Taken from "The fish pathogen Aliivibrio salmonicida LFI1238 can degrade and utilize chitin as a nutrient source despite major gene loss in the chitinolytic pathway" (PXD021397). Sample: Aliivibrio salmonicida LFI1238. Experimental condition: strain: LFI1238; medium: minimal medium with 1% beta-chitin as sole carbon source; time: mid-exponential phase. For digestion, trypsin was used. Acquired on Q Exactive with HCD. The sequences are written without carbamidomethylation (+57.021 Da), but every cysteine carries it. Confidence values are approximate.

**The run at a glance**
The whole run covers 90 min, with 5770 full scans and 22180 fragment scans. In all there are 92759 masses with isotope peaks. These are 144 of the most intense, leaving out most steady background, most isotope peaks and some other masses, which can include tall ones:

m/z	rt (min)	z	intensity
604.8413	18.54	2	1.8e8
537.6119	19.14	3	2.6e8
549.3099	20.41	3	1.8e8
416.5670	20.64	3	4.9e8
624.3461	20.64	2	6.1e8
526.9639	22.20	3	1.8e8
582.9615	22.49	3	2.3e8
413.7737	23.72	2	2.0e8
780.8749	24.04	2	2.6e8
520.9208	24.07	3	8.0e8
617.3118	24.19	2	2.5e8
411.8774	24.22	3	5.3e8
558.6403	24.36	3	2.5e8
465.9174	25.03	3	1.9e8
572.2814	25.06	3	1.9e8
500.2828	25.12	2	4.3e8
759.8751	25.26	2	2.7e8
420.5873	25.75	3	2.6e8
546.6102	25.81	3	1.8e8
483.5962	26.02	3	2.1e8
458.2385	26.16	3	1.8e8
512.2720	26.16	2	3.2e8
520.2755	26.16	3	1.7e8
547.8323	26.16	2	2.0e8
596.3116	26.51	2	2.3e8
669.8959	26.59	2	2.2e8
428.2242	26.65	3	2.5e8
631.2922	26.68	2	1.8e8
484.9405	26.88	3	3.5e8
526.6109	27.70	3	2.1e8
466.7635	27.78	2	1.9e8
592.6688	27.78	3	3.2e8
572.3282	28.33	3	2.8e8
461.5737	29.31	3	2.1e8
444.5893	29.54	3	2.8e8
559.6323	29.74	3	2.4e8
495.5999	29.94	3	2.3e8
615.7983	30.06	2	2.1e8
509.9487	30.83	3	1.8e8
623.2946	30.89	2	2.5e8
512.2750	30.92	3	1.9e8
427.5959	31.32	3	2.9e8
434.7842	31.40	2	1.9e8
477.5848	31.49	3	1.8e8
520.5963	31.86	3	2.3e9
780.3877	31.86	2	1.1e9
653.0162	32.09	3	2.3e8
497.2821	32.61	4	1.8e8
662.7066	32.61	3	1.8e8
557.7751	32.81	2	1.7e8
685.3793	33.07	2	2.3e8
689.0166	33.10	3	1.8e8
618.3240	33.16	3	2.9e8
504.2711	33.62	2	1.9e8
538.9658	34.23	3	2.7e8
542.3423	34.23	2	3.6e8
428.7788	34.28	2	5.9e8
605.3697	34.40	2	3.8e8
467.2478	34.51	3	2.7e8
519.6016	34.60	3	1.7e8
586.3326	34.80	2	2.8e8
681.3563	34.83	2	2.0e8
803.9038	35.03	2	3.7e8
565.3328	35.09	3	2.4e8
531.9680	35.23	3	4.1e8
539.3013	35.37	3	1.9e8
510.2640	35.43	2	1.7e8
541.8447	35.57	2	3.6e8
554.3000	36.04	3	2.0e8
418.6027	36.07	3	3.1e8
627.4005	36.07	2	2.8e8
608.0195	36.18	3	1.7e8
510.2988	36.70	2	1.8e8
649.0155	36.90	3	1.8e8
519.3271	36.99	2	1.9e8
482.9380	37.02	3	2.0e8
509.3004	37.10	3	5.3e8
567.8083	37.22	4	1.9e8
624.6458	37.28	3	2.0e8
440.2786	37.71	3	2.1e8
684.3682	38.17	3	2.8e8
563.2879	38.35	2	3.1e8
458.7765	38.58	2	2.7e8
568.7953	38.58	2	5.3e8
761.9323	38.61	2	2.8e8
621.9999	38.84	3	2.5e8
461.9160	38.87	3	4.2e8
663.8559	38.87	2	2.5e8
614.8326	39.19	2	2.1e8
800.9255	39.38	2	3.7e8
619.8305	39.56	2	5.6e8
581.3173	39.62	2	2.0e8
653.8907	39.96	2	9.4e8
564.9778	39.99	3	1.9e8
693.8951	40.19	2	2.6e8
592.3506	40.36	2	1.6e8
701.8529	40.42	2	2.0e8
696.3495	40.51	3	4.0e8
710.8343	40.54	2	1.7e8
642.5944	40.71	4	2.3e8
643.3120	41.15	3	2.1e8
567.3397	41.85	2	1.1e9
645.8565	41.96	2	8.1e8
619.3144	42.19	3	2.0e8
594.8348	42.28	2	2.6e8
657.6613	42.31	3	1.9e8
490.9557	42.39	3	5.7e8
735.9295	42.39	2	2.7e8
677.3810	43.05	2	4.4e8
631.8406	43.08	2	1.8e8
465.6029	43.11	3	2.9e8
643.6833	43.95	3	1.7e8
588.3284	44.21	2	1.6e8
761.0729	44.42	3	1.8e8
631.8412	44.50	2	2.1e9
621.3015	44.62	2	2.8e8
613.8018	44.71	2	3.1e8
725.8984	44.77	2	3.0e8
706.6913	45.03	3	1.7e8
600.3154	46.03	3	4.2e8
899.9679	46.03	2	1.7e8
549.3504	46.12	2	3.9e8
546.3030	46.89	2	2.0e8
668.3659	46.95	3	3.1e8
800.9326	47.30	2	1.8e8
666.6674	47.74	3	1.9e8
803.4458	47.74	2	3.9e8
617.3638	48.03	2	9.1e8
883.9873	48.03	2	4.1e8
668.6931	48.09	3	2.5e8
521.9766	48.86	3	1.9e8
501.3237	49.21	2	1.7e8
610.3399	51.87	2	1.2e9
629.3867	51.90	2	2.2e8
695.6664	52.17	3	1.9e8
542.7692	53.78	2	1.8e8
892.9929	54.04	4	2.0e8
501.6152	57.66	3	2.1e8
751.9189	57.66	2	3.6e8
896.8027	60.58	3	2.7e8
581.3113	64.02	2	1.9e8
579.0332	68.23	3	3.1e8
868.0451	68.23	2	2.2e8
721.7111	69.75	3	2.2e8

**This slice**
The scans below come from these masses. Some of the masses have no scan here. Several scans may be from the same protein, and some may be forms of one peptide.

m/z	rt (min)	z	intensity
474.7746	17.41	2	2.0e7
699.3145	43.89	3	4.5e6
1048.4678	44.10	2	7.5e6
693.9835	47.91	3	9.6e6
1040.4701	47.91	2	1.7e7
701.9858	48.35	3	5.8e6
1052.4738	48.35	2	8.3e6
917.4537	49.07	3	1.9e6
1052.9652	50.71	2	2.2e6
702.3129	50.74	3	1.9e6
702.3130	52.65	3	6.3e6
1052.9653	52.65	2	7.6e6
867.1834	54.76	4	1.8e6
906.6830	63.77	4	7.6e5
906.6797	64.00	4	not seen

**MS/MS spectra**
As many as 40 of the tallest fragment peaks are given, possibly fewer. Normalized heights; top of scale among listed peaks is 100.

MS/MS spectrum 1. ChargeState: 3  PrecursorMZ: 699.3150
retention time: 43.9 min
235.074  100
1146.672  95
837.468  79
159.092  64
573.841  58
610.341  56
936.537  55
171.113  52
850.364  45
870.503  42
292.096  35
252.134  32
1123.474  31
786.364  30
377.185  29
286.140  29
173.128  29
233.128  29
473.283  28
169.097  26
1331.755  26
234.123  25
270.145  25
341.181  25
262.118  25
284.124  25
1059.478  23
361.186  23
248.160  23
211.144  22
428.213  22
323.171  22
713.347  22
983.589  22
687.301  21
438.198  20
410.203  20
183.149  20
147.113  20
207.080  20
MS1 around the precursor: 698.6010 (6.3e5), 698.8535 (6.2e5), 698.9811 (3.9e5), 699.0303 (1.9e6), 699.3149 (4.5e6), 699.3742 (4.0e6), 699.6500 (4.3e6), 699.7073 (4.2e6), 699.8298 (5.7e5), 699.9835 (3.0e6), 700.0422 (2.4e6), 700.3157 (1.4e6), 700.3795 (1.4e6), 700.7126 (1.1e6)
Annotation: 147.11 [y1 +K], 248.16 [y2 +T], 687.30 [y5 +M(ox)EY], 850.36 [y6 +Y], 1123.47 [y8 +SW], 171.11 [b2 +AV], 286.14 [b3 +D], 713.35 [b8], 786.36 [y6-CH4SO], 1059.48 [y8-CH4SO], 252.13 [internal-PAT-H2O], 270.15 [internal-PAT], 284.12 [internal-DPA], 341.18 [internal-PATA], 428.21 [internal-PATAS], 159.09 [immonium W]
Top hit: AVDPATASPYSWYM(ox)EYTK
Assignment confidence: 90%
Alternatives: none close
Source protein: Oligopeptide transport system permease protein B (oppA, B6EH49)

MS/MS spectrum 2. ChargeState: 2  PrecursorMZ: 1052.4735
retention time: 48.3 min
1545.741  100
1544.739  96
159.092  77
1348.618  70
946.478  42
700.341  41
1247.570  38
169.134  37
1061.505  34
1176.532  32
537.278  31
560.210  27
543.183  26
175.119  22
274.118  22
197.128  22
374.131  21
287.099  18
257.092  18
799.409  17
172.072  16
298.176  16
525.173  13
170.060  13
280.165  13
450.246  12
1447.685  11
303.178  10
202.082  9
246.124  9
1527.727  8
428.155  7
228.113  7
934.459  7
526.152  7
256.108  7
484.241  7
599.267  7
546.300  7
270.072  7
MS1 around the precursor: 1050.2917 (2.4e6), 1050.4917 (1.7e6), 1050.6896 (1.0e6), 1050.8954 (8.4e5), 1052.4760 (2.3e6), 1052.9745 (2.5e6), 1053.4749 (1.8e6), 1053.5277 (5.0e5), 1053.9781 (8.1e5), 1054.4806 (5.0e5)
Annotation: 175.12 [y1 +R], 303.18 [y2 +Q], 450.25 [y3 +F], 537.28 [y4 +S], 700.34 [y5 +Y], 799.41 [y6 +V], 946.48 [y7 +F], 1061.51 [y8 +D], 1176.53 [y9 +D], 1247.57 [y10 +A], 1348.62 [y11 +T], 1447.69 [y12 +V], 1544.74 [y13 +P], 274.12 [b2 +WS], 560.21 [b5 +NGD], 256.11 [b2-H2O], 428.16 [b4-NH3], 543.18 [b5-NH3], 246.12 [a2], 169.13 [internal-PV-CO], 172.07 [internal-NG], 197.13 [internal-PV], 202.08 [internal-SN], 280.17 [internal-PVT-H2O], 287.10 [internal-NGD], 298.18 [internal-PVT], 374.13 [internal-SNGD], 484.24 [internal-PVTAD], 599.27 [internal-PVTADD], 159.09 [immonium W], 1545.74 [y13 iso1]
Top hit: WSNGDPVTADDFVYSFQR
Assignment confidence: 99%
Alternatives: none close
Source protein: Oligopeptide transport system permease protein B (oppA, B6EH49)

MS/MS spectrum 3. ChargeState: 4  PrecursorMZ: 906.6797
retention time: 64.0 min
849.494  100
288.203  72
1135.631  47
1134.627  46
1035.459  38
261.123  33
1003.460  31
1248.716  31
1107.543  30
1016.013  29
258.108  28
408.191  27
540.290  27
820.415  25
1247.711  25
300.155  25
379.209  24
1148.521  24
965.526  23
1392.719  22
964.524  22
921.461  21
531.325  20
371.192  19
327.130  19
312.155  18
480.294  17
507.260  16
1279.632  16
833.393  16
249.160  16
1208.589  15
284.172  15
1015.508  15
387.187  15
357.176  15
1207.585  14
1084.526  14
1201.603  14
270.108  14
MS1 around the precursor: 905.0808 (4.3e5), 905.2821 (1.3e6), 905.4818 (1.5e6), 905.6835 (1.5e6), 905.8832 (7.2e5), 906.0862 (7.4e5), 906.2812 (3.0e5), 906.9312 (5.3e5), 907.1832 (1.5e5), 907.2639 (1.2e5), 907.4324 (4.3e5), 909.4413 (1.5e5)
Annotation: 284.17 [y2 +HK], 480.29 [y4 +PV], 1035.46 [y17 2+], 300.16 [b3 +AID], 371.19 [b4 +A], 1003.46 [y17-CH4SO 2+]
Top hit: AIDANTLEVQLDTAVPYFVMM(ox)M(ox)GHTTMMPVHK
Assignment confidence: 10%
Alternatives: AIDANTLEVQLDTAVPYFVM(ox)MM(ox)GHTTMMPVHK [5%]; AIDANTLEVQLDTAVPYFVMMM(ox)GHTTM(ox)MPVHK [5%]; AIDANTLEVQLDTAVPYFVMM(ox)MGHTTM(ox)MPVHK [5%]
The doubt is over which residue is modified.
Source protein: Oligopeptide transport system permease protein B (oppA, B6EH49), if the peptide is right

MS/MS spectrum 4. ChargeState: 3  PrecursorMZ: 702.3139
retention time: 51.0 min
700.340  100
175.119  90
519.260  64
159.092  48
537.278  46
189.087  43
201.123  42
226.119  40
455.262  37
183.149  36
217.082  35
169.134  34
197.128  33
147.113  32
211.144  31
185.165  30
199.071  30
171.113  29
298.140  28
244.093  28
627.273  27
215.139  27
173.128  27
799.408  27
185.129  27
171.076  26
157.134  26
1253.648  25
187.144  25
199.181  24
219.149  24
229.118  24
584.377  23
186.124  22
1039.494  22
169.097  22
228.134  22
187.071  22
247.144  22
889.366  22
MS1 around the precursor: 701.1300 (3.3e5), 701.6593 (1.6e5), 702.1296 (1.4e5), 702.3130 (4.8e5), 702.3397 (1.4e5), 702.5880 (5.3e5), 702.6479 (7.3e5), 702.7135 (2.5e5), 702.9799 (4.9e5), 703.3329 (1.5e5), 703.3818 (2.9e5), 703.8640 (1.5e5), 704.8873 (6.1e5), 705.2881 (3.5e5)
Relative to scan 2, the neutral mass is about 0.99 Da heavier. Shared peaks include that scan's y1, y4, y5 and y6.
Annotation: 175.12 [y1 +R], 537.28 [y4 +SFQ], 700.34 [y5 +Y], 799.41 [y6 +V], 519.26 [y4-H2O], 159.09 [immonium W]
Top hit: WSN(deam)GDPVTADDFVYSFQR
Assignment confidence: 50%
Alternatives: none close
Source protein: Oligopeptide transport system permease protein B (oppA, B6EH49), if the peptide is right

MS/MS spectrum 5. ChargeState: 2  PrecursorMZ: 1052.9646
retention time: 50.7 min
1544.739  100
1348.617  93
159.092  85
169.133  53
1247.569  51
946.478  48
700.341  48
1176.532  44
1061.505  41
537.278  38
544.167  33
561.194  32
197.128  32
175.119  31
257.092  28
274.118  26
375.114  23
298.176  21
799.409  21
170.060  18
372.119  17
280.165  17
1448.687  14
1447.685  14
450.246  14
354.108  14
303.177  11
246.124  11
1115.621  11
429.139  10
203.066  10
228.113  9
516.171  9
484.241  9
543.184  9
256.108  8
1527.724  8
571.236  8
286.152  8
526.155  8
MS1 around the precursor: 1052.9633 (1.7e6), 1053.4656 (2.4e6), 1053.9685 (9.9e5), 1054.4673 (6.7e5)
Against scan 2, this peptide measures about 0.98 Da heavier. Recurring here: that scan's y6, y7, y8, y9, y10, y11, y12 and y13. Shifted by that mass: that scan's b5 to 561.19.
Annotation: 175.12 [y1 +R], 303.18 [y2 +Q], 450.25 [y3 +F], 537.28 [y4 +S], 700.34 [y5 +Y], 799.41 [y6 +V], 946.48 [y7 +F], 1061.51 [y8 +D], 1176.53 [y9 +D], 1247.57 [y10 +A], 1348.62 [y11 +T], 1447.69 [y12 +V], 1544.74 [y13 +P], 274.12 [b2 +WS], 561.19 [b5 +N(deam)GD], 286.15 [y2-NH3], 1527.72 [y13-NH3], 256.11 [b2-H2O], 372.12 [b3-NH3], 429.14 [b4-NH3], 543.18 [b5-H2O], 544.17 [b5-NH3], 246.12 [a2], 169.13 [internal-PV-CO], 197.13 [internal-PV], 203.07 [internal-SN(deam)], 280.17 [internal-PVT-H2O], 298.18 [internal-PVT], 375.11 [internal-SN(deam)GD], 484.24 [internal-PVTAD], 159.09 [immonium W], 1448.69 [y12 iso1]
Top hit: WSN(deam)GDPVTADDFVYSFQR
Assignment confidence: 99%
Alternatives: none close
Source protein: Oligopeptide transport system permease protein B (oppA, B6EH49)

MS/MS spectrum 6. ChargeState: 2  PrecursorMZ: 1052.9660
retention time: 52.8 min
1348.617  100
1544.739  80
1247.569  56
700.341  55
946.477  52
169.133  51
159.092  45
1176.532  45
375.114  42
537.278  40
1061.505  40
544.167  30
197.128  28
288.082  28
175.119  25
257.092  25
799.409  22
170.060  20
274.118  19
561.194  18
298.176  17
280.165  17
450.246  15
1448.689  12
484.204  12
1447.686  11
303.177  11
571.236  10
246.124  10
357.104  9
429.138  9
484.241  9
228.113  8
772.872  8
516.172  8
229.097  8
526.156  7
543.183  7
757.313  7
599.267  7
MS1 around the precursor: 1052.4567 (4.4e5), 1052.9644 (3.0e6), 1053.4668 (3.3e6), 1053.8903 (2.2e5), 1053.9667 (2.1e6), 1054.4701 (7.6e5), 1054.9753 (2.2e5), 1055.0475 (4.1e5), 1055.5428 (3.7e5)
Same precursor as scan 5, but 2 min later. The peaks in common include that scan's y6, y7, y8, y9, y10, y11, y12 and y13.
Annotation: 175.12 [y1 +R], 303.18 [y2 +Q], 450.25 [y3 +F], 537.28 [y4 +S], 700.34 [y5 +Y], 799.41 [y6 +V], 946.48 [y7 +F], 1061.51 [y8 +D], 1176.53 [y9 +D], 1247.57 [y10 +A], 1348.62 [y11 +T], 1447.69 [y12 +V], 1544.74 [y13 +P], 772.87 [y13 2+], 274.12 [b2 +WS], 561.19 [b5 +N(deam)GD], 757.31 [b7 +PV], 429.14 [b4-NH3], 543.18 [b5-H2O], 544.17 [b5-NH3], 246.12 [a2], 169.13 [internal-PV-CO], 197.13 [internal-PV], 280.17 [internal-PVT-H2O], 288.08 [internal-N(deam)GD], 298.18 [internal-PVT], 375.11 [internal-SN(deam)GD], 484.24 [internal-PVTAD], 599.27 [internal-PVTADD], 159.09 [immonium W], 1448.69 [y12 iso1]
Top hit: WSN(deam)GDPVTADDFVYSFQR
Assignment confidence: 95%
Alternatives: none close
Source protein: Oligopeptide transport system permease protein B (oppA, B6EH49)

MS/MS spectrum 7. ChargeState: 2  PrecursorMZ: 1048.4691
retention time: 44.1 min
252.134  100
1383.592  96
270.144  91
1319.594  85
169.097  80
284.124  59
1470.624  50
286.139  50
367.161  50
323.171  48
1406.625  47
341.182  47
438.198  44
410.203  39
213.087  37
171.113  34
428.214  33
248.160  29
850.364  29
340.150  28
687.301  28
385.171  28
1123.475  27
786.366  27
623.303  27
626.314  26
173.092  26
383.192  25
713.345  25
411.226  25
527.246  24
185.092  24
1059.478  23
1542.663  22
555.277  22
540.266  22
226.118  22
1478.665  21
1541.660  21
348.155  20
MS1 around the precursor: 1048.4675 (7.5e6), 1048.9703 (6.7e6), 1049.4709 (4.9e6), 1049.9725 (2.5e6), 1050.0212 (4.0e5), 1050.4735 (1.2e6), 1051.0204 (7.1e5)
The same neutral mass as scan 1, at another charge and at about the same time. The peaks in common include scan 1's b2, b3, b8, y2, y5, y6 and y8.
Annotation: 248.16 [y2 +TK], 411.23 [y3 +Y], 540.27 [y4 +E], 687.30 [y5 +M(ox)], 850.36 [y6 +Y], 1123.48 [y8 +SW], 1383.59 [y10 +PY], 1470.62 [y11 +S], 1541.66 [y12 +A], 171.11 [b2 +AV], 286.14 [b3 +D], 383.19 [b4 +P], 555.28 [b6 +AT], 626.31 [b7 +A], 713.35 [b8 +S], 623.30 [y5-CH4SO], 786.37 [y6-CH4SO], 1059.48 [y8-CH4SO], 1319.59 [y10-CH4SO], 1406.63 [y11-CH4SO], 252.13 [internal-PAT-H2O], 270.14 [internal-PAT], 284.12 [internal-DPA], 341.18 [internal-PATA], 348.16 [internal-SPY], 385.17 [internal-DPAT], 428.21 [internal-PATAS], 1542.66 [y12 iso1]
Top hit: AVDPATASPYSWYM(ox)EYTK
Assignment confidence: 99%
Alternatives: none close
Source protein: Oligopeptide transport system permease protein B (oppA, B6EH49)

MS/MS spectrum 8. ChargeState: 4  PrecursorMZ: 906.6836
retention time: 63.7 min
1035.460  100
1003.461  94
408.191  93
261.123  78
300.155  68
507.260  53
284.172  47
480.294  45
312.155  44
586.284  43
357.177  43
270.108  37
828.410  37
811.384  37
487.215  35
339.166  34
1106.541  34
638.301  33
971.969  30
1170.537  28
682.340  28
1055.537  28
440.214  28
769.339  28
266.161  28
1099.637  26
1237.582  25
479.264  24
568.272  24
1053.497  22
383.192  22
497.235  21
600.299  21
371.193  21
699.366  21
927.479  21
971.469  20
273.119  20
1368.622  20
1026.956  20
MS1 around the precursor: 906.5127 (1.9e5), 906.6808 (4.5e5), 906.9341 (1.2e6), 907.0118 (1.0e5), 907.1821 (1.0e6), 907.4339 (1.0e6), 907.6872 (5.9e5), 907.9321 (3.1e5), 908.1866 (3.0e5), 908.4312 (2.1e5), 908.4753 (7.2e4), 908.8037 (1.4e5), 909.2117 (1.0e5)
Annotation: 284.17 [y2 +HK], 480.29 [y4 +PV], 1170.54 [y10], 1035.46 [y17 2+], 300.16 [b3 +AID], 371.19 [b4 +A], 586.28 [b6 +NT], 699.37 [b7 +L], 828.41 [b8 +E], 927.48 [b9 +V], 1055.54 [b10 +Q], 266.16 [y2-H2O], 1106.54 [y10-CH4SO], 1237.58 [y11-CH4SO], 1368.62 [y12-CH4SO], 1003.46 [y17-CH4SO 2+], 1026.96 [y17-NH3 2+], 568.27 [b6-H2O], 682.34 [b7-NH3], 811.38 [b8-NH3], 339.17 [internal-EVQ-H2O], 357.18 [internal-EVQ], 408.19 [internal-PYF], 507.26 [internal-VPYF], 638.30 [internal-PYFVM], 769.34 [internal-PYFVMM]
Top hit: AIDANTLEVQLDTAVPYFVMMMGHTTM(ox)M(ox)PVHK
Assignment confidence: 50%
Alternatives: AIDANTLEVQLDTAVPYFVMM(ox)M(ox)GHTTMMPVHK [5%]; AIDANTLEVQLDTAVPYFVM(ox)MM(ox)GHTTMMPVHK [5%]
The doubt is over which residue is modified.
Source protein: Oligopeptide transport system permease protein B (oppA, B6EH49), if the peptide is right

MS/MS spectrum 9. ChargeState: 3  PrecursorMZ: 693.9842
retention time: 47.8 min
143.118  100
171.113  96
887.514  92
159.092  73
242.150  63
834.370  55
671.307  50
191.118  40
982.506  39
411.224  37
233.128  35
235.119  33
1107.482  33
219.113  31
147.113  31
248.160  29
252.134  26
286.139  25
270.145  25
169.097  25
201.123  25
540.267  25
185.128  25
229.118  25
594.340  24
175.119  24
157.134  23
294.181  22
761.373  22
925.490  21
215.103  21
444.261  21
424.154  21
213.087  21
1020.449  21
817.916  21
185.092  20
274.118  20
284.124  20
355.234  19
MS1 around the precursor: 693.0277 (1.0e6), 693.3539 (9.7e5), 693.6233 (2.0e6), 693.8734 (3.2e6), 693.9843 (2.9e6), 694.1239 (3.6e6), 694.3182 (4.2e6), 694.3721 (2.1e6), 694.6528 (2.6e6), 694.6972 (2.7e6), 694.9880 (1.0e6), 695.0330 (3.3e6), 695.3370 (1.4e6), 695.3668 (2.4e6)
Compared with scan 1, the neutral mass is about 15.99 Da lighter. Shared peaks include that scan's b2, b3, y1 and y2. Shifted by that mass: scan 1's y5 to 671.31, y6 to 834.37, y8 to 1107.48.
Annotation: 147.11 [y1 +K], 248.16 [y2 +T], 411.22 [y3 +Y], 540.27 [y4 +E], 671.31 [y5 +M], 834.37 [y6 +Y], 1020.45 [y7 +W], 1107.48 [y8 +S], 171.11 [b2 +AV], 286.14 [b3 +D], 143.12 [a2], 169.10 [internal-PA], 185.09 [internal-SP], 213.09 [internal-DP], 215.10 [internal-VD], 252.13 [internal-PAT-H2O], 270.15 [internal-PAT], 274.12 [internal-SW], 284.12 [internal-DPA], 424.15 [internal-YME], 159.09 [immonium W]
Top hit: AVDPATASPYSWYMEYTK
Assignment confidence: 99%
Alternatives: none close
Source protein: Oligopeptide transport system permease protein B (oppA, B6EH49)
Probable co-eluting peptide: VAALVEAGVDVLLIDSSHGHSEGVLQR (4+, m/z 693.62): 175.12 [y1], 242.15 [b3], 355.23 [b4], 925.49 [y8], 982.51 [y9]

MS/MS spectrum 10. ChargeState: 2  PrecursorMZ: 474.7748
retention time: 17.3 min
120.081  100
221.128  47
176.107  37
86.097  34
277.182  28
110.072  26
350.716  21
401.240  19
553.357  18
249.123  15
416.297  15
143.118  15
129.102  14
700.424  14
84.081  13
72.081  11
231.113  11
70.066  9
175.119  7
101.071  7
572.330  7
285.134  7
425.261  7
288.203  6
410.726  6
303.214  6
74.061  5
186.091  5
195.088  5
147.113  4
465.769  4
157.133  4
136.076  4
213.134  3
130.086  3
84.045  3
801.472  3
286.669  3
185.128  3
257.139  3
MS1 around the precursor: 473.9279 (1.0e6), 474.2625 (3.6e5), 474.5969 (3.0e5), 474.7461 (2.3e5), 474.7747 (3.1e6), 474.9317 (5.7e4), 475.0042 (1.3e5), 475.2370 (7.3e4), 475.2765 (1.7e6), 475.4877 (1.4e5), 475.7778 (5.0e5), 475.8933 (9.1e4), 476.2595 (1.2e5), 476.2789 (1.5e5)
Annotation: 147.11 [y1 +K], 303.21 [y2 +R], 416.30 [y3 +L], 553.36 [y4 +H], 277.18 [y4 2+], 700.42 [y5 +F], 350.72 [y5 2+], 801.47 [y6 +T], 401.24 [y6 2+], 249.12 [b2 +FT], 129.10 [y1-H2O], 130.09 [y1-NH3], 231.11 [b2-H2O], 221.13 [a2], 465.77 [precursor-H2O 2+], 257.14 [internal-FH-CO], 285.13 [internal-FH], 74.06 [immonium T], 84.08 [immonium K-NH3], 86.10 [immonium L/I], 110.07 [immonium H], 120.08 [immonium F]
Top hit: FTFHLRK
Assignment confidence: 99%
Alternatives: none close
Source protein: Oligopeptide transport system permease protein B (oppA, B6EH49)

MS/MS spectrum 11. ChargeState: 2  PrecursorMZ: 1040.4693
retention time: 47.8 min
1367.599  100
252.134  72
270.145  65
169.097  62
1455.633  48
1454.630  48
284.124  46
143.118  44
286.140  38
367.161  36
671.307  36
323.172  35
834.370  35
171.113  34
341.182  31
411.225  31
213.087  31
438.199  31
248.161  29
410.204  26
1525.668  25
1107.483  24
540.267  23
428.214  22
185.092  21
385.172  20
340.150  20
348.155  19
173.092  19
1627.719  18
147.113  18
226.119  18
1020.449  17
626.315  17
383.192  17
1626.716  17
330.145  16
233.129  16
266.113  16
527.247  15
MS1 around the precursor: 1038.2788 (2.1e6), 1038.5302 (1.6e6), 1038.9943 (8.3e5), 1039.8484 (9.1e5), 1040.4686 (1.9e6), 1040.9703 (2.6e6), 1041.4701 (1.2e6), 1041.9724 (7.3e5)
The same neutral mass as scan 9, in a different charge state and at about the same time. Recurring here: that scan's y1, y2, y3, y4, y5, y6, y7 and y8.
Annotation: 147.11 [y1 +K], 248.16 [y2 +T], 411.23 [y3 +Y], 540.27 [y4 +E], 671.31 [y5 +M], 834.37 [y6 +Y], 1020.45 [y7 +W], 1107.48 [y8 +S], 1367.60 [y10 +PY], 1454.63 [y11 +S], 1525.67 [y12 +A], 1626.72 [y13 +T], 171.11 [b2 +AV], 286.14 [b3 +D], 383.19 [b4 +P], 626.32 [b7 +ATA], 143.12 [a2], 169.10 [internal-PA], 173.09 [internal-AT], 185.09 [internal-SP], 213.09 [internal-DP], 252.13 [internal-PAT-H2O], 270.15 [internal-PAT], 284.12 [internal-DPA], 330.15 [internal-SPY-H2O], 341.18 [internal-PATA], 348.16 [internal-SPY], 385.17 [internal-DPAT], 428.21 [internal-PATAS], 1455.63 [y11 iso1], 1627.72 [y13 iso1]
Top hit: AVDPATASPYSWYMEYTK
Assignment confidence: 99%
Alternatives: none close
Source protein: Oligopeptide transport system permease protein B (oppA, B6EH49)

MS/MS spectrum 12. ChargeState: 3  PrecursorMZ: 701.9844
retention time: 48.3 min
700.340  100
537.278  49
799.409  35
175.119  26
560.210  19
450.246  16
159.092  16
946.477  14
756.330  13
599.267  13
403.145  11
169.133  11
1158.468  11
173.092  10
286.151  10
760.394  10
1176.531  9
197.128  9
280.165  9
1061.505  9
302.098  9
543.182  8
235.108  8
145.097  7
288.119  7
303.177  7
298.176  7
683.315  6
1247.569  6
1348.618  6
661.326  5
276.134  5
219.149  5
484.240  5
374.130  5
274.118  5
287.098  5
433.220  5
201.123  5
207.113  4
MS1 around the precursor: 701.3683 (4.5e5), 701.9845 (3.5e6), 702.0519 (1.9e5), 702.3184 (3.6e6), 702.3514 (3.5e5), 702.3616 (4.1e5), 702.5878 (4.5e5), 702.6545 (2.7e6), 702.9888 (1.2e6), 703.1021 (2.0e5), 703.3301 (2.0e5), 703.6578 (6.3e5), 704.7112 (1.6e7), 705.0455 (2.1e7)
Same neutral mass as scan 2, in a different charge state and at about the same time. Recurring here: that scan's y4, y5, y6, y7, y8, y9, y10 and y11.
Annotation: 175.12 [y1 +R], 303.18 [y2 +Q], 450.25 [y3 +F], 537.28 [y4 +S], 700.34 [y5 +Y], 799.41 [y6 +V], 946.48 [y7 +F], 1061.51 [y8 +D], 1176.53 [y9 +D], 1247.57 [y10 +A], 1348.62 [y11 +T], 274.12 [b2 +WS], 560.21 [b5 +NGD], 756.33 [b7 +PV], 1158.47 [b11], 286.15 [y2-NH3], 433.22 [y3-NH3], 683.32 [y5-NH3], 543.18 [b5-NH3], 145.10 [internal-TA-CO], 169.13 [internal-PV-CO], 173.09 [internal-TA], 197.13 [internal-PV], 201.12 [internal-VT], 207.11 [internal-SF-CO], 235.11 [internal-SF], 276.13 [internal-FQ], 280.17 [internal-PVT-H2O], 287.10 [internal-NGD], 288.12 [internal-TAD], 298.18 [internal-PVT], 302.10 [internal-ADD], 374.13 [internal-SNGD], 403.15 [internal-TADD], 484.24 [internal-PVTAD], 599.27 [internal-PVTADD], 159.09 [immonium W]
Top hit: WSNGDPVTADDFVYSFQR
Assignment confidence: 99%
Alternatives: none close
Source protein: Oligopeptide transport system permease protein B (oppA, B6EH49)

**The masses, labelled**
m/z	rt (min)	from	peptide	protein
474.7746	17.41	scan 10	FTFHLRK	oppA
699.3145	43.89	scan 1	AVDPATASPYSWYM(ox)EYTK	oppA
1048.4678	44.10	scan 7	AVDPATASPYSWYM(ox)EYTK	oppA
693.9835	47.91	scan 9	AVDPATASPYSWYMEYTK	oppA
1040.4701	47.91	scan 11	AVDPATASPYSWYMEYTK	oppA
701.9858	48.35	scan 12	WSNGDPVTADDFVYSFQR	oppA
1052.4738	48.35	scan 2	WSNGDPVTADDFVYSFQR	oppA
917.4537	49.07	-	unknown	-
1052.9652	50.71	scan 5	WSN(deam)GDPVTADDFVYSFQR	oppA
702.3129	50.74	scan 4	WSN(deam)GDPVTADDFVYSFQR (uncertain)	oppA, if the peptide is right
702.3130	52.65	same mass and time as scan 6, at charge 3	WSN(deam)GDPVTADDFVYSFQR	oppA
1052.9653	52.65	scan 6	WSN(deam)GDPVTADDFVYSFQR	oppA
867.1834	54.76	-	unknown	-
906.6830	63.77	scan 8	AIDANTLEVQLDTAVPYFVMMMGHTTM(ox)M(ox)PVHK (uncertain)	oppA, if the peptide is right
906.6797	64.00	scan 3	AIDANTLEVQLDTAVPYFVMM(ox)M(ox)GHTTMMPVHK (only a guess)	oppA, if the peptide is right

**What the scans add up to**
- Scans 1, 2, 5, 6, 7, 9, 10, 11 and 12: 3 peptides of Oligopeptide transport system permease protein B (oppA, B6EH49). These scans cover residues 110-116 and 120-155 of its 554 residues. Scans 3, 4 and 8 may belong here too.